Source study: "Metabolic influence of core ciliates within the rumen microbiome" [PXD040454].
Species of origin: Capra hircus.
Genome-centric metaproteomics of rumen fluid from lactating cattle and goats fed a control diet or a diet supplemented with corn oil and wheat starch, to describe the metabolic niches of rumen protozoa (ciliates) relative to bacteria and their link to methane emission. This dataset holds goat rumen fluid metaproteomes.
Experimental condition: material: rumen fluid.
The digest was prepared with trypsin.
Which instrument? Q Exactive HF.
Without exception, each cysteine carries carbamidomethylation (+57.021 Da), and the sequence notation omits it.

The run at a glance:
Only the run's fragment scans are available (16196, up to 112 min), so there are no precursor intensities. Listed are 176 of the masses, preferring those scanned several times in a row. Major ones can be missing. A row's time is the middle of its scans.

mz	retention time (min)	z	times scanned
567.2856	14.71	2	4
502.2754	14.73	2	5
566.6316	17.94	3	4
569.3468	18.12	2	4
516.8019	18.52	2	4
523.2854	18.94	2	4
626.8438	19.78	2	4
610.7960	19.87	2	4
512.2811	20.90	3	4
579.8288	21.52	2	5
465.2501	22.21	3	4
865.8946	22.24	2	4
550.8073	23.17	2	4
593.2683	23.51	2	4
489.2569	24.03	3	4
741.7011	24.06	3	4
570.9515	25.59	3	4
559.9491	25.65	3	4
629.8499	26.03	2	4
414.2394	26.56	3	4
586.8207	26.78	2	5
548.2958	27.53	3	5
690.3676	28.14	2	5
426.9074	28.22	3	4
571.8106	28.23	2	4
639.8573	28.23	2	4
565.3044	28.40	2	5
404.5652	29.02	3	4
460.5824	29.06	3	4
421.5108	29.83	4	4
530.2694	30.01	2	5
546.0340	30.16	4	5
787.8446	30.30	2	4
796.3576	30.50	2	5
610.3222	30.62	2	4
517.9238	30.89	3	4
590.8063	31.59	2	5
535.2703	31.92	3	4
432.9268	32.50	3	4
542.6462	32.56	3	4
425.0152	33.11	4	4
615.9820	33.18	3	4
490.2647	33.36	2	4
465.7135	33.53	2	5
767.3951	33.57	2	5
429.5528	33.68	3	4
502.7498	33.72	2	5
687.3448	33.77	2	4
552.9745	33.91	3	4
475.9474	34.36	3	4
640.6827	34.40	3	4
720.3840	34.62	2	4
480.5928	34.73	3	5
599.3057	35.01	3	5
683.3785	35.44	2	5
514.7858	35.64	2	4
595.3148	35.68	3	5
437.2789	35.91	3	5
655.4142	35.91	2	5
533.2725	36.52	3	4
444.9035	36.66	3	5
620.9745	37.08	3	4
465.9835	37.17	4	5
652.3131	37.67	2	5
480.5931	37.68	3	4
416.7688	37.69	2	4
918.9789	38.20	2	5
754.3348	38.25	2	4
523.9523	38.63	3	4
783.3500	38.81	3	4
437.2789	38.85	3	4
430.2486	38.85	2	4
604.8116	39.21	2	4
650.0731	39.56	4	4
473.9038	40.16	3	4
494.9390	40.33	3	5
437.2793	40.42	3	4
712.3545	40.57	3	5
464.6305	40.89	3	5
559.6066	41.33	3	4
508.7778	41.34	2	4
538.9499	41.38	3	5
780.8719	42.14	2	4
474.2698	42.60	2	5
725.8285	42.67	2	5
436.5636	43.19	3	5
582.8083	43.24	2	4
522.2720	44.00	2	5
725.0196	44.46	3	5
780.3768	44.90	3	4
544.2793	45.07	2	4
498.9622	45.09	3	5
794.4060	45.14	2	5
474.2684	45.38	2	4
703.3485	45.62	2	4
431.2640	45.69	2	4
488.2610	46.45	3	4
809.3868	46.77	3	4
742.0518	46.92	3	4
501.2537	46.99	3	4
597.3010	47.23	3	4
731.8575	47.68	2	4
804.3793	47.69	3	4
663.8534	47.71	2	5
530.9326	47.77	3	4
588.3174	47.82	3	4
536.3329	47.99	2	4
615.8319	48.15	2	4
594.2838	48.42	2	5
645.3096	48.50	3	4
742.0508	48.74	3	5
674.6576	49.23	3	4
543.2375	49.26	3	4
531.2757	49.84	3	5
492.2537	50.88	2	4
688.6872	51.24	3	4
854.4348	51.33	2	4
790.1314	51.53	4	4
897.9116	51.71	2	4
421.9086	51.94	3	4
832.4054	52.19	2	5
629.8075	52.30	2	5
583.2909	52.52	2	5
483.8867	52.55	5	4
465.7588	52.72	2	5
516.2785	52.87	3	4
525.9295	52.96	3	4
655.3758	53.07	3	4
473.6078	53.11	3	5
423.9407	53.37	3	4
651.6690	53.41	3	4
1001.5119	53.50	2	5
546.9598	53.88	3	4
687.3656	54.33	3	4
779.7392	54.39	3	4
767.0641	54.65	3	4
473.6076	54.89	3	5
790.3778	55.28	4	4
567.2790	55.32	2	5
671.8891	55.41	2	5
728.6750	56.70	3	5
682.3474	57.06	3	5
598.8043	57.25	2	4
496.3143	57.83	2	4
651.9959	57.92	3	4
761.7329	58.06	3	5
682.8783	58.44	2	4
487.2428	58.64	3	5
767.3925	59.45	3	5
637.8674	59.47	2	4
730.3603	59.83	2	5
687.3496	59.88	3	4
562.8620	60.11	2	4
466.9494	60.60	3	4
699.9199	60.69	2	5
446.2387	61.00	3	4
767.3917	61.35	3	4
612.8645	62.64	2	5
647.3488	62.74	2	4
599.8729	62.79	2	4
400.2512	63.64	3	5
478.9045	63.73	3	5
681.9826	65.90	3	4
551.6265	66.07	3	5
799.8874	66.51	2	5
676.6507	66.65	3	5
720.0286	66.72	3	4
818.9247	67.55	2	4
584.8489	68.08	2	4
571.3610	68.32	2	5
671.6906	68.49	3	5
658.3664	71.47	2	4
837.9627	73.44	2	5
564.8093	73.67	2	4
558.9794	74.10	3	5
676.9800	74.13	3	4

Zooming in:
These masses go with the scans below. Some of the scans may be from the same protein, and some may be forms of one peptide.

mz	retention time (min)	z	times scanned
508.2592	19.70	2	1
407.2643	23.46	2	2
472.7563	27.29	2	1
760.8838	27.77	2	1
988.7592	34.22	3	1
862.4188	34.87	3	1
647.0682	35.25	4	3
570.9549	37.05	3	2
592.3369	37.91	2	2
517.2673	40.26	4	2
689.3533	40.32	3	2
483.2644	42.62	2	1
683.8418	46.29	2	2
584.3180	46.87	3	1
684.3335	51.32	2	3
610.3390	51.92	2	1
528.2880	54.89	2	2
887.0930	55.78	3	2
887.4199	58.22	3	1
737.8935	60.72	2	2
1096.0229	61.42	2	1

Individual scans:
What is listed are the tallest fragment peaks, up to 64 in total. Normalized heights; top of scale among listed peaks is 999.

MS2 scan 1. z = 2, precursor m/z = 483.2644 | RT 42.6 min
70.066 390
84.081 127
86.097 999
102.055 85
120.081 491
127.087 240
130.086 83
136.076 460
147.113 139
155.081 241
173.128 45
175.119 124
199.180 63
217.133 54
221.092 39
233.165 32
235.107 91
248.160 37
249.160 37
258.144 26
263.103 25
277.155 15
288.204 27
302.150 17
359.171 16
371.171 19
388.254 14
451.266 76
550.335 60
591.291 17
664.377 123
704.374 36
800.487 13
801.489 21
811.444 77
Leading candidate: GPFNVYLR, 99%
Assignments:
70.066 390 imm. P
84.081 127 unknown
86.097 999 imm. L/I
102.055 85 unknown
120.081 491 imm. F
127.087 240 a2
130.086 83 unknown
136.076 460 imm. Y
147.113 139 unknown
155.081 241 b2
173.128 45 unknown
175.119 124 y1
199.180 63 unknown
217.133 54 unknown
221.092 39 unknown
233.165 32 unknown
235.107 91 unknown
248.160 37 unknown
249.160 37 int YL-CO
258.144 26 unknown
263.103 25 unknown
277.155 15 int YL
288.204 27 y2
302.150 17 b3
359.171 16 int PFN
371.171 19 unknown
388.254 14 unknown
451.266 76 y3
550.335 60 y4
591.291 17 unknown
664.377 123 y5
704.374 36 unknown
800.487 13 unknown
801.489 21 unknown
811.444 77 y6

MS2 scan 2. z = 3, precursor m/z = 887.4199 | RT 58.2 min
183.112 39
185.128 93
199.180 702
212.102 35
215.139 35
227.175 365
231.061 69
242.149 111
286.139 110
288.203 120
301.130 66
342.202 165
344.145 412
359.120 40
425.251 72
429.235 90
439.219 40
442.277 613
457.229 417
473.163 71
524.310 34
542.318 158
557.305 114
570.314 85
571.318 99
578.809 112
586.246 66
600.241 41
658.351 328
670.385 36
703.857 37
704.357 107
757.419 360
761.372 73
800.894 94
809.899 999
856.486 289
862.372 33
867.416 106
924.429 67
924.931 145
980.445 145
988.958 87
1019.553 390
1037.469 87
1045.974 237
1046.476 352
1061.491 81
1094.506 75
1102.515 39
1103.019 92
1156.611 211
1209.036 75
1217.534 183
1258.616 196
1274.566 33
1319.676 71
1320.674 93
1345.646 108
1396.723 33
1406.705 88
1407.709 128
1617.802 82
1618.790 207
Leading candidate: LLDDLNQDDPN(deam)SYHYVVSEPLGR, 98%
Assignments:
183.112 39 unknown
185.128 93 unknown
199.180 702 a2
212.102 35 unknown
215.139 35 unknown
227.175 365 b2
231.061 69 int DD
242.149 111 unknown
286.139 110 unknown
288.203 120 unknown
301.130 66 int YH
342.202 165 b3
344.145 412 int LDD
359.120 40 int QDD
425.251 72 y4-NH3
429.235 90 a4
439.219 40 b4-H2O
442.277 613 y4
457.229 417 b4
473.163 71 int NQDD
524.310 34 unknown
542.318 158 a5
557.305 114 unknown
570.314 85 b5
571.318 99 y5
578.809 112 y10++
586.246 66 unknown
600.241 41 int PN(deam)SYH
658.351 328 y6
670.385 36 unknown
703.857 37 y12++
704.357 107 unknown
757.419 360 y7
761.372 73 y13++
800.894 94 y14-H2O++
809.899 999 y14++
856.486 289 y8
862.372 33 unknown
867.416 106 y15++
924.429 67 unknown
924.931 145 y16++
980.445 145 y17-NH3++
988.958 87 y17++
1019.553 390 y9
1037.469 87 y18-NH3++
1045.974 237 y18++
1046.476 352 y18++ isotope
1061.491 81 unknown
1094.506 75 unknown
1102.515 39 y19++
1103.019 92 y19++ isotope
1156.611 211 y10
1209.036 75 y21-NH3++
1217.534 183 y21++
1258.616 196 unknown
1274.566 33 unknown
1319.676 71 y11
1320.674 93 y11 isotope
1345.646 108 unknown
1396.723 33 unknown
1406.705 88 y12
1407.709 128 y12 isotope
1617.802 82 unknown
1618.790 207 y14

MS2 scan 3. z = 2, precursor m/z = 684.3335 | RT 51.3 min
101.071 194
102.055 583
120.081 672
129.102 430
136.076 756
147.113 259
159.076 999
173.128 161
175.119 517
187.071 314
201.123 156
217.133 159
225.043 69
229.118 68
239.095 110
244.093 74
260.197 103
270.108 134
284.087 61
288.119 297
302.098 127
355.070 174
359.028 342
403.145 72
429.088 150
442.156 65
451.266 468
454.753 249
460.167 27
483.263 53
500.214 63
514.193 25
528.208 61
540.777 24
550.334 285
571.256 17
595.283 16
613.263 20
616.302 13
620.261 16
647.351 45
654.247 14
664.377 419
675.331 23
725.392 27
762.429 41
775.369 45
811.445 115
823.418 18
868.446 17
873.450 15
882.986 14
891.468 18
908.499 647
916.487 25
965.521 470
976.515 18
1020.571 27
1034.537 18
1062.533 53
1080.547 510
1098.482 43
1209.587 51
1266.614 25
Relative to scan 1, this peptide measures about 402.14 Da heavier. Recurring here: that scan's y1, y3, y4, y5 and y6.
Leading candidate: TGEN(deam)GPFNVYLR, 99%
Assignments:
101.071 194 unknown
102.055 583 imm. E
120.081 672 imm. F
129.102 430 unknown
136.076 756 imm. Y
147.113 259 unknown
159.076 999 b2
173.128 161 unknown
175.119 517 y1
187.071 314 int GE
201.123 156 unknown
217.133 159 unknown
225.043 69 unknown
229.118 68 unknown
239.095 110 unknown
244.093 74 unknown
260.197 103 unknown
270.108 134 b3-H2O
284.087 61 int GEN(deam)-H2O
288.119 297 b3
302.098 127 int GEN(deam)
355.070 174 unknown
359.028 342 unknown
403.145 72 b4
429.088 150 unknown
442.156 65 b5-H2O
451.266 468 y3
454.753 249 y7++
460.167 27 b5
483.263 53 y8++
500.214 63 unknown
514.193 25 unknown
528.208 61 unknown
540.777 24 y9++
550.334 285 y4
571.256 17 unknown
595.283 16 unknown
613.263 20 unknown
616.302 13 unknown
620.261 16 unknown
647.351 45 y5-NH3
654.247 14 unknown
664.377 419 y5
675.331 23 precursor-H2O++
725.392 27 unknown
762.429 41 unknown
775.369 45 unknown
811.445 115 y6
823.418 18 unknown
868.446 17 unknown
873.450 15 unknown
882.986 14 unknown
891.468 18 y7-NH3
908.499 647 y7
916.487 25 unknown
965.521 470 y8
976.515 18 unknown
1020.571 27 unknown
1034.537 18 unknown
1062.533 53 unknown
1080.547 510 y9
1098.482 43 unknown
1209.587 51 y10
1266.614 25 y11

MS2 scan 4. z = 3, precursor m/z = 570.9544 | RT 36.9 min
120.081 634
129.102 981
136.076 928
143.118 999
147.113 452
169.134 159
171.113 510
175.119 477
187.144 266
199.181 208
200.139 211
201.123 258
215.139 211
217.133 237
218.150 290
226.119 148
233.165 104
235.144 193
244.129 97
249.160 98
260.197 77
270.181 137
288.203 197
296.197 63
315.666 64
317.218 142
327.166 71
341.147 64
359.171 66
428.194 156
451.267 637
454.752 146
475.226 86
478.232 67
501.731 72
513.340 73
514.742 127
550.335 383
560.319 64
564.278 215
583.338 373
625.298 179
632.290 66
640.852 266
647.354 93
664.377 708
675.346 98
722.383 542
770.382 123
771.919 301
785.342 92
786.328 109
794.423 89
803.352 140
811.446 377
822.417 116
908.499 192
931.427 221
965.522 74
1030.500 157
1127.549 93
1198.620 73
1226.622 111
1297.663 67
Relative to scan 1, the neutral mass is about 745.33 Da heavier. Shared peaks include that scan's y1, y2, y3, y4, y5 and y6.
Leading candidate: TDKTGENGPFNVYLR, 99%
Assignments:
120.081 634 imm. F
129.102 981 unknown
136.076 928 imm. Y
143.118 999 unknown
147.113 452 unknown
169.134 159 unknown
171.113 510 unknown
175.119 477 y1
187.144 266 unknown
199.181 208 unknown
200.139 211 unknown
201.123 258 unknown
215.139 211 unknown
217.133 237 unknown
218.150 290 unknown
226.119 148 unknown
233.165 104 unknown
235.144 193 unknown
244.129 97 unknown
249.160 98 unknown
260.197 77 unknown
270.181 137 unknown
288.203 197 y2
296.197 63 unknown
315.666 64 unknown
317.218 142 unknown
327.166 71 b3-H2O
341.147 64 unknown
359.171 66 int PFN
428.194 156 unknown
451.267 637 y3
454.752 146 y7++
475.226 86 unknown
478.232 67 unknown
501.731 72 unknown
513.340 73 unknown
514.742 127 unknown
550.335 383 y4
560.319 64 unknown
564.278 215 unknown
583.338 373 unknown
625.298 179 unknown
632.290 66 b6
640.852 266 unknown
647.354 93 y5-NH3
664.377 708 y5
675.346 98 unknown
722.383 542 unknown
770.382 123 unknown
771.919 301 unknown
785.342 92 b8-H2O
786.328 109 b8-NH3
794.423 89 y6-NH3
803.352 140 b8
811.446 377 y6
822.417 116 unknown
908.499 192 y7
931.427 221 unknown
965.522 74 y8
1030.500 157 unknown
1127.549 93 unknown
1198.620 73 unknown
1226.622 111 unknown
1297.663 67 unknown

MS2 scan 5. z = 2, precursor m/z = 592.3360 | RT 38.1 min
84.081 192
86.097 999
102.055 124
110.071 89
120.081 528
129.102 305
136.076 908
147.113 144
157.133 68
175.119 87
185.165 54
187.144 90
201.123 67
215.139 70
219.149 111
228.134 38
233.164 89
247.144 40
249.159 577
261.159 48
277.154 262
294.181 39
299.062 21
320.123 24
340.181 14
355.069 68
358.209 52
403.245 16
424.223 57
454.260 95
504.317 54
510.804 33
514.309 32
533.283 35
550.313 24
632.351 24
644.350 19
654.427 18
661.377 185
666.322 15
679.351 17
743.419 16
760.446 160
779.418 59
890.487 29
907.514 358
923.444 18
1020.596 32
Leading candidate: YLFVFRPNK, 99%
Assignments:
84.081 192 imm. K-NH3
86.097 999 imm. L/I
102.055 124 unknown
110.071 89 unknown
120.081 528 imm. F
129.102 305 y1-H2O
136.076 908 imm. Y
147.113 144 y1
157.133 68 unknown
175.119 87 unknown
185.165 54 unknown
187.144 90 unknown
201.123 67 unknown
215.139 70 unknown
219.149 111 int FV-CO
228.134 38 unknown
233.164 89 unknown
247.144 40 int FV
249.159 577 a2
261.159 48 y2
277.154 262 b2
294.181 39 unknown
299.062 21 unknown
320.123 24 unknown
340.181 14 unknown
355.069 68 unknown
358.209 52 y3
403.245 16 int VFR
424.223 57 b3
454.260 95 y7++
504.317 54 unknown
510.804 33 y8++
514.309 32 y4
533.283 35 unknown
550.313 24 int FVFR
632.351 24 unknown
644.350 19 y5-NH3
654.427 18 unknown
661.377 185 y5
666.322 15 unknown
679.351 17 unknown
743.419 16 y6-NH3
760.446 160 y6
779.418 59 unknown
890.487 29 y7-NH3
907.514 358 y7
923.444 18 unknown
1020.596 32 y8

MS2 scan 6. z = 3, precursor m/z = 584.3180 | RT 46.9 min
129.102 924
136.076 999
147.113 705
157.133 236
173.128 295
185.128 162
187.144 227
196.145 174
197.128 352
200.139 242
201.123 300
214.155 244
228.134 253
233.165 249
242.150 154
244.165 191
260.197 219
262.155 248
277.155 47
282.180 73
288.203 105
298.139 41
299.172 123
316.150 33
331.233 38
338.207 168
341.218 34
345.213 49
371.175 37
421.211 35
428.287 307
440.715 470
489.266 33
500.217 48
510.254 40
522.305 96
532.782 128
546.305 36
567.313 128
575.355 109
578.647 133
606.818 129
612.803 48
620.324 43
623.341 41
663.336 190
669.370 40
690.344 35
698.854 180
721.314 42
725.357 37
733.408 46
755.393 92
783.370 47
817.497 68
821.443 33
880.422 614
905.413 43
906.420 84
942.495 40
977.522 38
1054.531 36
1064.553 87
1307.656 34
Leading candidate: QLLANFSCNKFPAIK, 99%
Assignments:
129.102 924 y1-H2O
136.076 999 unknown
147.113 705 y1
157.133 236 unknown
173.128 295 unknown
185.128 162 unknown
187.144 227 unknown
196.145 174 unknown
197.128 352 unknown
200.139 242 unknown
201.123 300 unknown
214.155 244 a2
228.134 253 unknown
233.165 249 unknown
242.150 154 b2
244.165 191 unknown
260.197 219 y2
262.155 248 unknown
277.155 47 unknown
282.180 73 int PAI
288.203 105 unknown
298.139 41 unknown
299.172 123 int LAN
316.150 33 unknown
331.233 38 y3
338.207 168 b3-NH3
341.218 34 unknown
345.213 49 unknown
371.175 37 unknown
421.211 35 unknown
428.287 307 y4
440.715 470 unknown
489.266 33 y8++
500.217 48 unknown
510.254 40 unknown
522.305 96 b5-H2O
532.782 128 y9++
546.305 36 unknown
567.313 128 unknown
575.355 109 y5
578.647 133 unknown
606.818 129 unknown
612.803 48 unknown
620.324 43 unknown
623.341 41 unknown
663.336 190 y11++
669.370 40 b6-H2O
690.344 35 y12-NH3++
698.854 180 y12++
721.314 42 unknown
725.357 37 unknown
733.408 46 unknown
755.393 92 y13++
783.370 47 unknown
817.497 68 y7
821.443 33 unknown
880.422 614 unknown
905.413 43 unknown
906.420 84 unknown
942.495 40 unknown
977.522 38 y8
1054.531 36 unknown
1064.553 87 y9
1307.656 34 y11-H2O

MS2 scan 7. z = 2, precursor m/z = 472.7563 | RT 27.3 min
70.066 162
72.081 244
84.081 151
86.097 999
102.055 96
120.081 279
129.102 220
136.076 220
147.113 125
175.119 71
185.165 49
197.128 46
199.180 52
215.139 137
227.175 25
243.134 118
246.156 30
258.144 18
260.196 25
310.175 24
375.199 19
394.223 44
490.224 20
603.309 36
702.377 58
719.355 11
Leading candidate: LEVLDEAR, 95%
Assignments:
70.066 162 unknown
72.081 244 imm. V
84.081 151 unknown
86.097 999 imm. L/I
102.055 96 imm. E
120.081 279 unknown
129.102 220 unknown
136.076 220 unknown
147.113 125 unknown
175.119 71 y1
185.165 49 unknown
197.128 46 unknown
199.180 52 unknown
215.139 137 a2
227.175 25 unknown
243.134 118 b2
246.156 30 y2
258.144 18 unknown
260.196 25 unknown
310.175 24 unknown
375.199 19 y3
394.223 44 unknown
490.224 20 y4
603.309 36 y5
702.377 58 y6
719.355 11 unknown

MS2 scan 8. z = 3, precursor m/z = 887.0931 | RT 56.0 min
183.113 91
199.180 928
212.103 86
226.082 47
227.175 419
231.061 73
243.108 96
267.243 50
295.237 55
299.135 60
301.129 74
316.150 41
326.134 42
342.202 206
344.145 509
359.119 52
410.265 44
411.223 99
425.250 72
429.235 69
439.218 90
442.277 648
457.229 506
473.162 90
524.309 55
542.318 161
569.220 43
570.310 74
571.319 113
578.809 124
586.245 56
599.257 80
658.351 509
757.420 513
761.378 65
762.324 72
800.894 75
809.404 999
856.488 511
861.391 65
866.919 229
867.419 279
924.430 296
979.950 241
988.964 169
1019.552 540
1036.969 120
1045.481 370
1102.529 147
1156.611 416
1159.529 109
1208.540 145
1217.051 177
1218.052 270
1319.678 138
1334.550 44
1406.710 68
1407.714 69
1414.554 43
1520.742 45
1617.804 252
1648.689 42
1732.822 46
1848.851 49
Relative to scan 2, the neutral mass is about 0.98 Da lighter. Shared peaks include scan 2's y6, y7, y8, y9, y10, y10++, y11 and y12. Moved by the same mass, divided by the ion's charge: that scan's y14 to 1617.804, y14++ to 809.404, y15++ to 866.919, y16++ to 924.430, y18++ to 1045.481.
Leading candidate: LLDDLNQDDPNSYHYVVSEPLGR, 99%
Assignments:
183.113 91 unknown
199.180 928 a2
212.103 86 int PN
226.082 47 unknown
227.175 419 b2
231.061 73 int DD
243.108 96 int NQ
267.243 50 unknown
295.237 55 unknown
299.135 60 int PNS
301.129 74 int YH
316.150 41 int VSE
326.134 42 unknown
342.202 206 b3
344.145 509 int LDD
359.119 52 int QDD
410.265 44 unknown
411.223 99 unknown
425.250 72 y4-NH3
429.235 69 a4
439.218 90 b4-H2O
442.277 648 y4
457.229 506 b4
473.162 90 int NQDD
524.309 55 unknown
542.318 161 a5
569.220 43 unknown
570.310 74 b5
571.319 113 y5
578.809 124 y10++
586.245 56 unknown
599.257 80 int PNSYH
658.351 509 y6
757.420 513 y7
761.378 65 unknown
762.324 72 int PNSYHY
800.894 75 y14-NH3++
809.404 999 y14++
856.488 511 y8
861.391 65 unknown
866.919 229 y15++
867.419 279 y15++ isotope
924.430 296 y16++
979.950 241 y17-NH3++
988.964 169 unknown
1019.552 540 y9
1036.969 120 y18-NH3++
1045.481 370 y18++
1102.529 147 unknown
1156.611 416 y10
1159.529 109 y20++
1208.540 145 y21-NH3++
1217.051 177 y21++
1218.052 270 unknown
1319.678 138 y11
1334.550 44 unknown
1406.710 68 y12
1407.714 69 y12 isotope
1414.554 43 unknown
1520.742 45 y13
1617.804 252 y14
1648.689 42 unknown
1732.822 46 y15
1848.851 49 unknown

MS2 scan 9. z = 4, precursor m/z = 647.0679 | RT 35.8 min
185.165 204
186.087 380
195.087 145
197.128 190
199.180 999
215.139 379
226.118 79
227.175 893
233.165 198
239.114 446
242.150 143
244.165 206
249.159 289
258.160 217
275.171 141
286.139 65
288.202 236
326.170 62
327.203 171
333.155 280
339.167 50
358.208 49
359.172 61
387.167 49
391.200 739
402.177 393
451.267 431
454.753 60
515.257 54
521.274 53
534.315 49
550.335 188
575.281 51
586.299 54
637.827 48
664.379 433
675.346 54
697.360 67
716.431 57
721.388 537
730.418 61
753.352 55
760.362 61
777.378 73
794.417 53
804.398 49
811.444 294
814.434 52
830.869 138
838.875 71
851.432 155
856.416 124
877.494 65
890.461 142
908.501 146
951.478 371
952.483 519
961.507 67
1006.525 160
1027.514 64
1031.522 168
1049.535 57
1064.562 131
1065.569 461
Leading candidate: THYIASSNTDKTGENGPFNVYLR picked at isotope +1, 80%; else THYIASSNTDKTGEN(deam)GPFNVYLR, 20%
Assignments (top candidate):
185.165 204 unknown
186.087 380 unknown
195.087 145 unknown
197.128 190 unknown
199.180 999 unknown
215.139 379 unknown
226.118 79 unknown
227.175 893 unknown
233.165 198 unknown
239.114 446 b2
242.150 143 unknown
244.165 206 unknown
249.159 289 unknown
258.160 217 unknown
275.171 141 unknown
286.139 65 unknown
288.202 236 y2
326.170 62 unknown
327.203 171 unknown
333.155 280 unknown
339.167 50 unknown
358.208 49 unknown
359.172 61 int PFN
387.167 49 unknown
391.200 739 unknown
402.177 393 b3
451.267 431 y3
454.753 60 y7++
515.257 54 b4
521.274 53 unknown
534.315 49 unknown
550.335 188 y4
575.281 51 unknown
586.299 54 b5
637.827 48 unknown
664.379 433 y5
675.346 54 unknown
697.360 67 unknown
716.431 57 unknown
721.388 537 unknown
730.418 61 unknown
753.352 55 b14++
760.362 61 b7
777.378 73 unknown
794.417 53 y6-NH3
804.398 49 unknown
811.444 294 y6
814.434 52 unknown
830.869 138 unknown
838.875 71 b16++
851.432 155 unknown
856.416 124 unknown
877.494 65 unknown
890.461 142 unknown
908.501 146 y7
951.478 371 unknown
952.483 519 unknown
961.507 67 unknown
1006.525 160 unknown
1027.514 64 unknown
1031.522 168 unknown
1049.535 57 unknown
1064.562 131 unknown
1065.569 461 unknown

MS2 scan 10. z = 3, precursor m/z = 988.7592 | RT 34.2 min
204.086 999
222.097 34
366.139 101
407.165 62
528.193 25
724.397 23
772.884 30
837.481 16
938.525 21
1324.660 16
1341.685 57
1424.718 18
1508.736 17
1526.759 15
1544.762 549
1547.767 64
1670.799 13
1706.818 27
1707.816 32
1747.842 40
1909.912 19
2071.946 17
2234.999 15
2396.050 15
Leading candidate: M(ox)SN(HexNAc4Hex4Fuc1)ATLSSYIVR, 90%
Assignments:
204.086 999 HexNAc oxonium
222.097 34 unknown
366.139 101 HexHexNAc oxonium
407.165 62 unknown
528.193 25 Hex2HexNAc oxonium
724.397 23 y6
772.884 30 unknown
837.481 16 y7
938.525 21 y8
1324.660 16 unknown
1341.685 57 unknown
1424.718 18 unknown
1508.736 17 unknown
1526.759 15 unknown
1544.762 549 unknown
1547.767 64 unknown
1670.799 13 unknown
1706.818 27 Y1+Fuc
1707.816 32 Y1+Fuc isotope
1747.842 40 unknown
1909.912 19 Y2+Fuc
2071.946 17 unknown
2234.999 15 unknown
2396.050 15 unknown

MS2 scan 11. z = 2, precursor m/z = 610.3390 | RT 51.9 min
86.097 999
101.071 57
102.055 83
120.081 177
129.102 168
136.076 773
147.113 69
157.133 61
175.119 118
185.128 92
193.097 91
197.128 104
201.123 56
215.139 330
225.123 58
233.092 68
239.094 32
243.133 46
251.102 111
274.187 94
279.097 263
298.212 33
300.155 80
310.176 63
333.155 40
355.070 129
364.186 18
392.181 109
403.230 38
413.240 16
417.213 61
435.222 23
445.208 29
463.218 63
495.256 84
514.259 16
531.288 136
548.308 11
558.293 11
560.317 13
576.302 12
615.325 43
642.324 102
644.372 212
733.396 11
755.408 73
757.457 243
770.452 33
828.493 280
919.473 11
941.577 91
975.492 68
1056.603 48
Leading candidate: YDIALIQEVR, 99%
Assignments:
86.097 999 imm. L/I
101.071 57 imm. Q
102.055 83 imm. E
120.081 177 unknown
129.102 168 unknown
136.076 773 imm. Y
147.113 69 unknown
157.133 61 int IA-CO
175.119 118 y1
185.128 92 int IA
193.097 91 unknown
197.128 104 unknown
201.123 56 unknown
215.139 330 unknown
225.123 58 unknown
233.092 68 unknown
239.094 32 unknown
243.133 46 unknown
251.102 111 a2
274.187 94 y2
279.097 263 b2
298.212 33 int IAL
300.155 80 int DIA
310.176 63 unknown
333.155 40 unknown
355.070 129 unknown
364.186 18 a3
392.181 109 b3
403.230 38 y3
413.240 16 int DIAL
417.213 61 unknown
435.222 23 a4
445.208 29 b4-H2O
463.218 63 b4
495.256 84 unknown
514.259 16 y4-NH3
531.288 136 y4
548.308 11 a5
558.293 11 b5-H2O
560.317 13 unknown
576.302 12 b5
615.325 43 unknown
642.324 102 unknown
644.372 212 y5
733.396 11 unknown
755.408 73 unknown
757.457 243 y6
770.452 33 unknown
828.493 280 y7
919.473 11 unknown
941.577 91 y8
975.492 68 unknown
1056.603 48 y9

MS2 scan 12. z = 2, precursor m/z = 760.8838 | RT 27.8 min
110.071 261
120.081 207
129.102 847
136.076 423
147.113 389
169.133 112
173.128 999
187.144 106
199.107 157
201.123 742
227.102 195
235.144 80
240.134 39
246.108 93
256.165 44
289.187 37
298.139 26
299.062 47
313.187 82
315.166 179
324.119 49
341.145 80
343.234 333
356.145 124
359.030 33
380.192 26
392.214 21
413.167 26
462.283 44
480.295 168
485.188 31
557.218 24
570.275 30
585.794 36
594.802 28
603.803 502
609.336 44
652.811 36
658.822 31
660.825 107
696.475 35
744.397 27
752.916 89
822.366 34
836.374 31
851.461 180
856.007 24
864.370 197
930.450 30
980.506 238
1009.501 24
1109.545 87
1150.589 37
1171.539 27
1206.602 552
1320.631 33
Leading candidate: SLNPEEEIEHPVK, 99%
Assignments:
110.071 261 imm. H
120.081 207 unknown
129.102 847 y1-H2O
136.076 423 unknown
147.113 389 y1
169.133 112 unknown
173.128 999 a2
187.144 106 unknown
199.107 157 int PE-CO
201.123 742 b2
227.102 195 int PE
235.144 80 unknown
240.134 39 unknown
246.108 93 unknown
256.165 44 unknown
289.187 37 unknown
298.139 26 b3-NH3
299.062 47 unknown
313.187 82 unknown
315.166 179 b3
324.119 49 unknown
341.145 80 int NPE
343.234 333 y3
356.145 124 int PEE
359.030 33 unknown
380.192 26 int IEH
392.214 21 unknown
413.167 26 unknown
462.283 44 y4-H2O
480.295 168 y4
485.188 31 int PEEE
557.218 24 unknown
570.275 30 unknown
585.794 36 unknown
594.802 28 y10-H2O++
603.803 502 y10++
609.336 44 y5
652.811 36 unknown
658.822 31 unknown
660.825 107 y11++
696.475 35 unknown
744.397 27 unknown
752.916 89 unknown
822.366 34 unknown
836.374 31 unknown
851.461 180 y7
856.007 24 unknown
864.370 197 unknown
930.450 30 unknown
980.506 238 y8
1009.501 24 unknown
1109.545 87 y9
1150.589 37 unknown
1171.539 27 unknown
1206.602 552 y10
1320.631 33 y11

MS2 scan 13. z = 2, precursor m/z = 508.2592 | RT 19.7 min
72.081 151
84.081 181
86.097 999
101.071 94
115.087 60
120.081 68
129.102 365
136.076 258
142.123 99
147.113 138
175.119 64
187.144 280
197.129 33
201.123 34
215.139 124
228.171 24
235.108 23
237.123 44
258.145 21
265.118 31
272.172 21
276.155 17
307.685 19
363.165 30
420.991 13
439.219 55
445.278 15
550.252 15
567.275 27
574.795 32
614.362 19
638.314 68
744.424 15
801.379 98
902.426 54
Leading candidate: ITYAQYEK, 99%
Assignments:
72.081 151 unknown
84.081 181 imm. K-NH3
86.097 999 imm. L/I
101.071 94 imm. Q
115.087 60 unknown
120.081 68 unknown
129.102 365 y1-H2O
136.076 258 imm. Y
142.123 99 unknown
147.113 138 y1
175.119 64 unknown
187.144 280 a2
197.129 33 b2-H2O
201.123 34 unknown
215.139 124 b2
228.171 24 unknown
235.108 23 int YA
237.123 44 int TY-CO
258.145 21 y2-H2O
265.118 31 int TY
272.172 21 unknown
276.155 17 y2
307.685 19 unknown
363.165 30 int YAQ
420.991 13 unknown
439.219 55 y3
445.278 15 unknown
550.252 15 y4-NH3
567.275 27 y4
574.795 32 unknown
614.362 19 unknown
638.314 68 y5
744.424 15 unknown
801.379 98 y6
902.426 54 y7

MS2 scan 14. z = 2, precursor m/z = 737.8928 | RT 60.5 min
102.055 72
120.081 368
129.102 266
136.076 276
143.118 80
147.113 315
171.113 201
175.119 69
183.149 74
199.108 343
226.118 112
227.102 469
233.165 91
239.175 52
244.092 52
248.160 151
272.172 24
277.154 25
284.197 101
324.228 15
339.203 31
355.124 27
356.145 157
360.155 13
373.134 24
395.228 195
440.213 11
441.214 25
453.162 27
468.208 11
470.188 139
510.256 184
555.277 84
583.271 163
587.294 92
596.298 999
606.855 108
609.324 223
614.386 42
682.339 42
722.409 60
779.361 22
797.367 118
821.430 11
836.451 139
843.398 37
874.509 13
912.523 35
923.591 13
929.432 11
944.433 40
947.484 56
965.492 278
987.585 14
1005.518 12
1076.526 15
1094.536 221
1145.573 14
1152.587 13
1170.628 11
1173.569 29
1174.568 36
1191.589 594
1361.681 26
Leading candidate: LGIPEENIVDFTK, 99%
Assignments:
102.055 72 imm. E
120.081 368 imm. F
129.102 266 y1-H2O
136.076 276 unknown
143.118 80 a2
147.113 315 y1
171.113 201 b2
175.119 69 unknown
183.149 74 unknown
199.108 343 int PE-CO
226.118 112 unknown
227.102 469 int PE
233.165 91 unknown
239.175 52 unknown
244.092 52 int EN
248.160 151 y2
272.172 24 unknown
277.154 25 unknown
284.197 101 b3
324.228 15 unknown
339.203 31 unknown
355.124 27 int EEN-H2O
356.145 157 int PEE
360.155 13 unknown
373.134 24 int EEN
395.228 195 y3
440.213 11 unknown
441.214 25 unknown
453.162 27 unknown
468.208 11 unknown
470.188 139 int PEEN
510.256 184 y4
555.277 84 unknown
583.271 163 int PEENI
587.294 92 y10-H2O++
596.298 999 y10++
606.855 108 unknown
609.324 223 y5
614.386 42 unknown
682.339 42 int PEENIV
722.409 60 y6
779.361 22 unknown
797.367 118 unknown
821.430 11 unknown
836.451 139 y7
843.398 37 unknown
874.509 13 unknown
912.523 35 unknown
923.591 13 unknown
929.432 11 unknown
944.433 40 unknown
947.484 56 y8-H2O
965.492 278 y8
987.585 14 unknown
1005.518 12 unknown
1076.526 15 y9-H2O
1094.536 221 y9
1145.573 14 unknown
1152.587 13 unknown
1170.628 11 unknown
1173.569 29 y10-H2O
1174.568 36 y10-NH3
1191.589 594 y10
1361.681 26 unknown

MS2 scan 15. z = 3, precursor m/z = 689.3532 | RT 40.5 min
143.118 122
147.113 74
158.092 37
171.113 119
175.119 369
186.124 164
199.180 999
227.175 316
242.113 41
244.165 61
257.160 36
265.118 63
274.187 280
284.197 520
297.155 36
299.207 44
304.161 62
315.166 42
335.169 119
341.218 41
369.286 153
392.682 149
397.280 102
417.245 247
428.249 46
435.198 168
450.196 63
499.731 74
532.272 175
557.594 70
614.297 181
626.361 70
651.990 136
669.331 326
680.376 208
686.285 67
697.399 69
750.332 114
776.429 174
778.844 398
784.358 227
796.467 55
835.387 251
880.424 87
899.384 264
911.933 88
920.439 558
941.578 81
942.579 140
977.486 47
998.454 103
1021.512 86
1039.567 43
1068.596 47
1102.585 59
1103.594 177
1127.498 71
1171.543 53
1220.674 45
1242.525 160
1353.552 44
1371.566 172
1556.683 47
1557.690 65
Leading candidate: LIGLLGKEDEVDDHDLER, 99%
Assignments:
143.118 122 int IG-CO
147.113 74 unknown
158.092 37 y1-NH3
171.113 119 int IG
175.119 369 y1
186.124 164 int GK
199.180 999 a2
227.175 316 b2
242.113 41 unknown
244.165 61 unknown
257.160 36 unknown
265.118 63 unknown
274.187 280 unknown
284.197 520 b3
297.155 36 int GKE-H2O
299.207 44 int LGK
304.161 62 y2
315.166 42 int GKE
335.169 119 y5++
341.218 41 int GLLG
369.286 153 a4
392.682 149 y6++
397.280 102 b4
417.245 247 y3
428.249 46 int LGKE
435.198 168 unknown
450.196 63 y7++
499.731 74 y8++
532.272 175 y4
557.594 70 unknown
614.297 181 unknown
626.361 70 unknown
651.990 136 unknown
669.331 326 y5
680.376 208 unknown
686.285 67 y11++
697.399 69 unknown
750.332 114 y12++
776.429 174 unknown
778.844 398 y13++
784.358 227 y6
796.467 55 unknown
835.387 251 y14++
880.424 87 unknown
899.384 264 y7
911.933 88 y16-NH3++
920.439 558 y16++
941.578 81 unknown
942.579 140 unknown
977.486 47 unknown
998.454 103 y8
1021.512 86 unknown
1039.567 43 unknown
1068.596 47 b10
1102.585 59 unknown
1103.594 177 unknown
1127.498 71 y9
1171.543 53 unknown
1220.674 45 unknown
1242.525 160 y10
1353.552 44 y11-H2O
1371.566 172 y11
1556.683 47 y13
1557.690 65 y13 isotope

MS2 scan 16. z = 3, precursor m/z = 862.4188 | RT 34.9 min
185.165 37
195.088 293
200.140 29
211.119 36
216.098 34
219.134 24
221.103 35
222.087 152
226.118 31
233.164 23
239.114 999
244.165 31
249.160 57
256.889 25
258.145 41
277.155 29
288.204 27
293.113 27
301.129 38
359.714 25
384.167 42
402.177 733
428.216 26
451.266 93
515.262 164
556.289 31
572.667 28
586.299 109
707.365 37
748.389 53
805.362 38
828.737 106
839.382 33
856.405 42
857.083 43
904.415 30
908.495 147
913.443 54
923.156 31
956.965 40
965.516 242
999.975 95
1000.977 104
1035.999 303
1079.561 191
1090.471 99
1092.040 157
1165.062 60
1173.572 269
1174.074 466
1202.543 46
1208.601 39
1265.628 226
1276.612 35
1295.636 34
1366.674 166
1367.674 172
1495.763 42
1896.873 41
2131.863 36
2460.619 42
Leading candidate: no peptide assigned

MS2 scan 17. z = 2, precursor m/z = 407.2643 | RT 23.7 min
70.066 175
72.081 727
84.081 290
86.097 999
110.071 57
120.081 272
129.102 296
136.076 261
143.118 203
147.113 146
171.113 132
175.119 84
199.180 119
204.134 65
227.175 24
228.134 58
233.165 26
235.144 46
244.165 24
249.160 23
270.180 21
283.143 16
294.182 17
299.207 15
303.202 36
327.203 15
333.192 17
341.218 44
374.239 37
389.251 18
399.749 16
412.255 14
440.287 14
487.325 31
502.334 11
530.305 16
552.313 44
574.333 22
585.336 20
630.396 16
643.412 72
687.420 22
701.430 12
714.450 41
Leading candidate: VAGVLAVGK, 99%
Assignments:
70.066 175 unknown
72.081 727 imm. V
84.081 290 imm. K-NH3
86.097 999 imm. L/I
110.071 57 unknown
120.081 272 unknown
129.102 296 y1-H2O
136.076 261 unknown
143.118 203 a2
147.113 146 y1
171.113 132 b2
175.119 84 unknown
199.180 119 unknown
204.134 65 y2
227.175 24 unknown
228.134 58 b3
233.165 26 unknown
235.144 46 unknown
244.165 24 y5++
249.160 23 unknown
270.180 21 int GVL
283.143 16 unknown
294.182 17 unknown
299.207 15 a4
303.202 36 y3
327.203 15 b4
333.192 17 unknown
341.218 44 int AGVL
374.239 37 y4
389.251 18 unknown
399.749 16 unknown
412.255 14 unknown
440.287 14 b5
487.325 31 y5
502.334 11 unknown
530.305 16 unknown
552.313 44 unknown
574.333 22 unknown
585.336 20 unknown
630.396 16 unknown
643.412 72 y7
687.420 22 unknown
701.430 12 unknown
714.450 41 y8

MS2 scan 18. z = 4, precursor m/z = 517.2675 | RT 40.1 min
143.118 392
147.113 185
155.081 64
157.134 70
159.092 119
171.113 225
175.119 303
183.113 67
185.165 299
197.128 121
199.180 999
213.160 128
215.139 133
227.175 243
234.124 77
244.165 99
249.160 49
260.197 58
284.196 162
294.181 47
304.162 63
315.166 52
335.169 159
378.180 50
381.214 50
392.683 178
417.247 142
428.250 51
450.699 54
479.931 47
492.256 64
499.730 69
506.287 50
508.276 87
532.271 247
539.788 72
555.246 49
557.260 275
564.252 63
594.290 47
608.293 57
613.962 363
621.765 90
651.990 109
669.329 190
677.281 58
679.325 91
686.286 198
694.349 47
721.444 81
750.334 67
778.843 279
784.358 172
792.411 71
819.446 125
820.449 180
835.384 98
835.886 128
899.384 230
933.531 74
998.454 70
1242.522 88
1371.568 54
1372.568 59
Same neutral mass as scan 15, at another charge and at about the same time. Recurring here: that scan's y8, y8++, y10, y11, y11++, y12++, y13++ and y14++.
Leading candidate: LIGLLGKEDEVDDHDLER, 99%
Assignments:
143.118 392 int IG-CO
147.113 185 unknown
155.081 64 unknown
157.134 70 unknown
159.092 119 unknown
171.113 225 int IG
175.119 303 y1
183.113 67 unknown
185.165 299 unknown
197.128 121 unknown
199.180 999 a2
213.160 128 unknown
215.139 133 unknown
227.175 243 b2
234.124 77 unknown
244.165 99 unknown
249.160 49 unknown
260.197 58 unknown
284.196 162 b3
294.181 47 unknown
304.162 63 y2
315.166 52 int GKE
335.169 159 y5++
378.180 50 unknown
381.214 50 unknown
392.683 178 y6++
417.247 142 y3
428.250 51 int LGKE
450.699 54 unknown
479.931 47 unknown
492.256 64 unknown
499.730 69 y8++
506.287 50 unknown
508.276 87 unknown
532.271 247 y4
539.788 72 unknown
555.246 49 y9-H2O++
557.260 275 y14+++
564.252 63 y9++
594.290 47 unknown
608.293 57 unknown
613.962 363 y16+++
621.765 90 y10++
651.990 109 unknown
669.329 190 y5
677.281 58 y11-H2O++
679.325 91 unknown
686.286 198 y11++
694.349 47 unknown
721.444 81 unknown
750.334 67 y12++
778.843 279 y13++
784.358 172 y6
792.411 71 unknown
819.446 125 unknown
820.449 180 unknown
835.384 98 y14++
835.886 128 y14++ isotope
899.384 230 y7
933.531 74 unknown
998.454 70 y8
1242.522 88 y10
1371.568 54 y11
1372.568 59 y11 isotope

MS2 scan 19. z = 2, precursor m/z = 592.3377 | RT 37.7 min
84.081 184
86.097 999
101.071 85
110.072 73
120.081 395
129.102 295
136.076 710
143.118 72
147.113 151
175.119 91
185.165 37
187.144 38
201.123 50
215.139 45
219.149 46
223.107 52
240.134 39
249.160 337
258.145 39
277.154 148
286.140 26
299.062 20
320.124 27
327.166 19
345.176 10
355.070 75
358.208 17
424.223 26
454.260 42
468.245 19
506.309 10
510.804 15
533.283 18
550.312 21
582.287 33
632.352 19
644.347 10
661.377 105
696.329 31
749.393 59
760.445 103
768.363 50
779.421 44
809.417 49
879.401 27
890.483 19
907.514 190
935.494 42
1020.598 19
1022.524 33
Same precursor as scan 5 and at about the same time. Shared peaks include that scan's y1, y3, y5, y6, y7, y7++, y8 and y8++.
Leading candidate: YLFVFRPNK, 99%
Assignments:
84.081 184 imm. K-NH3
86.097 999 imm. L/I
101.071 85 unknown
110.072 73 unknown
120.081 395 imm. F
129.102 295 y1-H2O
136.076 710 imm. Y
143.118 72 unknown
147.113 151 y1
175.119 91 unknown
185.165 37 unknown
187.144 38 unknown
201.123 50 unknown
215.139 45 unknown
219.149 46 unknown
223.107 52 unknown
240.134 39 unknown
249.160 337 a2
258.145 39 unknown
277.154 148 b2
286.140 26 unknown
299.062 20 unknown
320.124 27 unknown
327.166 19 unknown
345.176 10 unknown
355.070 75 unknown
358.208 17 y3
424.223 26 b3
454.260 42 y7++
468.245 19 unknown
506.309 10 unknown
510.804 15 y8++
533.283 18 unknown
550.312 21 int FVFR
582.287 33 unknown
632.352 19 unknown
644.347 10 y5-NH3
661.377 105 y5
696.329 31 unknown
749.393 59 unknown
760.445 103 y6
768.363 50 unknown
779.421 44 unknown
809.417 49 unknown
879.401 27 unknown
890.483 19 y7-NH3
907.514 190 y7
935.494 42 unknown
1020.598 19 y8
1022.524 33 unknown

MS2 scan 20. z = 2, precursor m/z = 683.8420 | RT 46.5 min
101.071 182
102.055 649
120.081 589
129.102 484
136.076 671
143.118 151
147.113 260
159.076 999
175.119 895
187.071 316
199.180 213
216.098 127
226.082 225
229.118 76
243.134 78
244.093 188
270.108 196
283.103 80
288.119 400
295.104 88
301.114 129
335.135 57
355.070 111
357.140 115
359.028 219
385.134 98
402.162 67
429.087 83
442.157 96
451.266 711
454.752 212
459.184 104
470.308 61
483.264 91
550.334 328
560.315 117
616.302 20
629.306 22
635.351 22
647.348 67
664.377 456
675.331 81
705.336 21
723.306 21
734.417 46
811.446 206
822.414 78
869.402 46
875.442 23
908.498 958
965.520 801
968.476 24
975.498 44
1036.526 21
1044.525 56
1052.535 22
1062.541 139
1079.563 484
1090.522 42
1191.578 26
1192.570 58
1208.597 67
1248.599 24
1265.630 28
Relative to scan 3, the neutral mass is about 0.98 Da lighter. Shared peaks include that scan's y3, y4, y5, y6, y7, y7++, y8 and y8++. Shifted by that mass: that scan's b4 to 402.162, b5 to 459.184, y9 to 1079.563, y10 to 1208.597, y11 to 1265.630.
Leading candidate: TGENGPFNVYLR, 99%
Assignments:
101.071 182 unknown
102.055 649 imm. E
120.081 589 imm. F
129.102 484 unknown
136.076 671 imm. Y
143.118 151 unknown
147.113 260 unknown
159.076 999 b2
175.119 895 y1
187.071 316 int GE
199.180 213 unknown
216.098 127 int EN-CO
226.082 225 int EN-H2O
229.118 76 unknown
243.134 78 unknown
244.093 188 int EN
270.108 196 b3-H2O
283.103 80 int GEN-H2O
288.119 400 b3
295.104 88 unknown
301.114 129 int GEN
335.135 57 unknown
355.070 111 unknown
357.140 115 unknown
359.028 219 unknown
385.134 98 b4-NH3
402.162 67 b4
429.087 83 unknown
442.157 96 b5-NH3
451.266 711 y3
454.752 212 y7++
459.184 104 b5
470.308 61 unknown
483.264 91 y8++
550.334 328 y4
560.315 117 unknown
616.302 20 unknown
629.306 22 unknown
635.351 22 unknown
647.348 67 y5-NH3
664.377 456 y5
675.331 81 precursor-NH3++
705.336 21 unknown
723.306 21 unknown
734.417 46 unknown
811.446 206 y6
822.414 78 unknown
869.402 46 unknown
875.442 23 unknown
908.498 958 y7
965.520 801 y8
968.476 24 unknown
975.498 44 unknown
1036.526 21 unknown
1044.525 56 unknown
1052.535 22 unknown
1062.541 139 y9-NH3
1079.563 484 y9
1090.522 42 unknown
1191.578 26 y10-NH3
1192.570 58 b11
1208.597 67 y10
1248.599 24 y11-NH3
1265.630 28 y11

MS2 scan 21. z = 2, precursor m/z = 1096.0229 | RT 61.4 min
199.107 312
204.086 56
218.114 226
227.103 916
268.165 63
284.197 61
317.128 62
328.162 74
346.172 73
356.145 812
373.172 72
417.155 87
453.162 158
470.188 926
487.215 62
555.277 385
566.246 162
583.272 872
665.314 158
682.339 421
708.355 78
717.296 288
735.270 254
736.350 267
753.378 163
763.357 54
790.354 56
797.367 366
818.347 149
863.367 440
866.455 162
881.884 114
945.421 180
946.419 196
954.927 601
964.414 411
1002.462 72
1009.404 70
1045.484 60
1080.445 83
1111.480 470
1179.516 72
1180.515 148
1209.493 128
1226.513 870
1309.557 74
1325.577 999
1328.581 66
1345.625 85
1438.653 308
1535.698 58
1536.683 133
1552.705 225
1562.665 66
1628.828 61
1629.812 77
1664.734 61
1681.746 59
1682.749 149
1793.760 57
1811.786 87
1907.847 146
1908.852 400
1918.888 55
Against scan 14, this peptide measures about 716.26 Da heavier. The peaks in common include scan 14's b3. Moved by the same mass: that scan's y1 to 863.367 (y8 here), y2 to 964.414 (y9 here), y3 to 1111.480 (y10 here), y4 to 1226.513 (y11 here), y5 to 1325.577 (y12 here).
Leading candidate: LGIPEENIVDFTKGDGCQAQ, 99%
Assignments:
199.107 312 unknown
204.086 56 unknown
218.114 226 y2
227.103 916 unknown
268.165 63 int GIP
284.197 61 b3
317.128 62 unknown
328.162 74 y3-H2O
346.172 73 y3
356.145 812 int PEE
373.172 72 unknown
417.155 87 int GCQA
453.162 158 unknown
470.188 926 int PEEN
487.215 62 unknown
555.277 385 unknown
566.246 162 unknown
583.272 872 int PEENI
665.314 158 unknown
682.339 421 int PEENIV
708.355 78 unknown
717.296 288 unknown
735.270 254 y7
736.350 267 b7-NH3
753.378 163 b7
763.357 54 unknown
790.354 56 unknown
797.367 366 unknown
818.347 149 unknown
863.367 440 y8
866.455 162 b8
881.884 114 unknown
945.421 180 y17-H2O++
946.419 196 unknown
954.927 601 unknown
964.414 411 y9
1002.462 72 y18-NH3++
1009.404 70 unknown
1045.484 60 unknown
1080.445 83 unknown
1111.480 470 y10
1179.516 72 unknown
1180.515 148 unknown
1209.493 128 y11-NH3
1226.513 870 y11
1309.557 74 unknown
1325.577 999 y12
1328.581 66 unknown
1345.625 85 unknown
1438.653 308 y13
1535.698 58 unknown
1536.683 133 unknown
1552.705 225 y14
1562.665 66 unknown
1628.828 61 b15
1629.812 77 unknown
1664.734 61 y15-NH3
1681.746 59 y15
1682.749 149 unknown
1793.760 57 y16-NH3
1811.786 87 unknown
1907.847 146 y17
1908.852 400 unknown
1918.888 55 unknown

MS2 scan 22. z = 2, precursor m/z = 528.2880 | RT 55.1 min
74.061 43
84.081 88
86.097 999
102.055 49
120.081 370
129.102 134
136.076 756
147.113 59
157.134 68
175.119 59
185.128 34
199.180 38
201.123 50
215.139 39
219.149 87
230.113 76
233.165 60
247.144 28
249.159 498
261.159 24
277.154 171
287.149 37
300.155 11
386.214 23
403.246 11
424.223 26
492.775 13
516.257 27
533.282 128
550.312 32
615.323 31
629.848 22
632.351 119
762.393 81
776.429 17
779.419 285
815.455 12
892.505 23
Relative to scan 5, the neutral mass is about 128.10 Da lighter. The peaks in common include scan 5's b2 and b3. Moved by the same mass: that scan's y3 to 230.113 (y2 here), y4 to 386.214 (y3 here), y5 to 533.282 (y4 here), y6 to 632.351 (y5 here), y7 to 779.419 (y6 here).
Leading candidate: YLFVFRPN, 99%
Assignments:
74.061 43 unknown
84.081 88 unknown
86.097 999 imm. L/I
102.055 49 unknown
120.081 370 imm. F
129.102 134 unknown
136.076 756 imm. Y
147.113 59 unknown
157.134 68 unknown
175.119 59 unknown
185.128 34 unknown
199.180 38 unknown
201.123 50 unknown
215.139 39 unknown
219.149 87 int FV-CO
230.113 76 y2
233.165 60 int LF-CO
247.144 28 int FV
249.159 498 a2
261.159 24 int LF
277.154 171 b2
287.149 37 unknown
300.155 11 unknown
386.214 23 y3
403.246 11 int VFR
424.223 26 b3
492.775 13 unknown
516.257 27 y4-NH3
533.282 128 y4
550.312 32 int FVFR
615.323 31 y5-NH3
629.848 22 unknown
632.351 119 y5
762.393 81 y6-NH3
776.429 17 unknown
779.419 285 y6
815.455 12 unknown
892.505 23 y7

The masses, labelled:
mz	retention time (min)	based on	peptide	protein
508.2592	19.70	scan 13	ITYAQYEK	protein-glutamine gamma-glutamyltransferase (A0A8C2NLG2)
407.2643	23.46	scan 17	VAGVLAVGK	protein-glutamine gamma-glutamyltransferase (A0A8C2NLG2)
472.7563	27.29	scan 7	LEVLDEAR	protein-glutamine gamma-glutamyltransferase (A0A8C2NLG2)
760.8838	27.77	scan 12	SLNPEEEIEHPVK	protein-glutamine gamma-glutamyltransferase (A0A8C2NLG2)
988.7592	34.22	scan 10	M(ox)SN(HexNAc4Hex4Fuc1)ATLSSYIVR	Deoxyribonuclease-1 (A0A8C2R7S1)
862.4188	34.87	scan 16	unlabelled	-
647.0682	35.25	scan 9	THYIASSNTDKTGENGPFNVYLR picked at isotope +1 (uncertain)	Lipocalin/cytosolic fatty-acid binding domain-containing protein (A0A452FCY4)
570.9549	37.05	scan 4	TDKTGENGPFNVYLR	Lipocalin/cytosolic fatty-acid binding domain-containing protein (A0A452FCY4)
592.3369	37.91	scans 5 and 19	YLFVFRPNK	Deoxyribonuclease-1 (A0A8C2R7S1)
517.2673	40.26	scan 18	LIGLLGKEDEVDDHDLER	Lipocalin/cytosolic fatty-acid binding domain-containing protein (A0A452FCY4)
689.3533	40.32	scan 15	LIGLLGKEDEVDDHDLER	Lipocalin/cytosolic fatty-acid binding domain-containing protein (A0A452FCY4)
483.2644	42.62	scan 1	GPFNVYLR	Lipocalin/cytosolic fatty-acid binding domain-containing protein (A0A452FCY4)
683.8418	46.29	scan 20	TGENGPFNVYLR	Lipocalin/cytosolic fatty-acid binding domain-containing protein (A0A452FCY4)
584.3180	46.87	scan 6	QLLANFSCNKFPAIK	protein-glutamine gamma-glutamyltransferase (A0A8C2NLG2)
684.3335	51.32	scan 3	TGEN(deam)GPFNVYLR	Lipocalin/cytosolic fatty-acid binding domain-containing protein (A0A452FCY4)
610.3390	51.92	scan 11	YDIALIQEVR	Deoxyribonuclease-1 (A0A8C2R7S1)
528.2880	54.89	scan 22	YLFVFRPN	Deoxyribonuclease-1 (A0A8C2R7S1)
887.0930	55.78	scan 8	LLDDLNQDDPNSYHYVVSEPLGR	Deoxyribonuclease-1 (A0A8C2R7S1)
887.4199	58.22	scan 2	LLDDLNQDDPN(deam)SYHYVVSEPLGR	Deoxyribonuclease-1 (A0A8C2R7S1)
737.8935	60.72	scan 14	LGIPEENIVDFTK	Lipocalin/cytosolic fatty-acid binding domain-containing protein (A0A452FCY4)
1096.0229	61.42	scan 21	LGIPEENIVDFTKGDGCQAQ	Lipocalin/cytosolic fatty-acid binding domain-containing protein (A0A452FCY4)

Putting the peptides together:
- Scans 1, 3, 4, 9, 14, 15, 18, 20 and 21: 7 peptides of Lipocalin/cytosolic fatty-acid binding domain-containing protein (LOC108634314, A0A452FCY4). These scans cover residues 39-61, 135-152 and 160-179 of its 179 residues.
- Scans 2, 5, 8, 10, 11, 19 and 22: 5 peptides of Deoxyribonuclease-1 (A0A8C2R7S1). These scans cover residues 38-49, 54-63, 73-95 and 102-110 of its 369 residues.
- Scans 6, 7, 12, 13 and 17: 5 peptides of protein-glutamine gamma-glutamyltransferase (A0A8C2NLG2). These scans cover residues 536-544, 589-609, 646-653 and 717-731 of its 740 residues.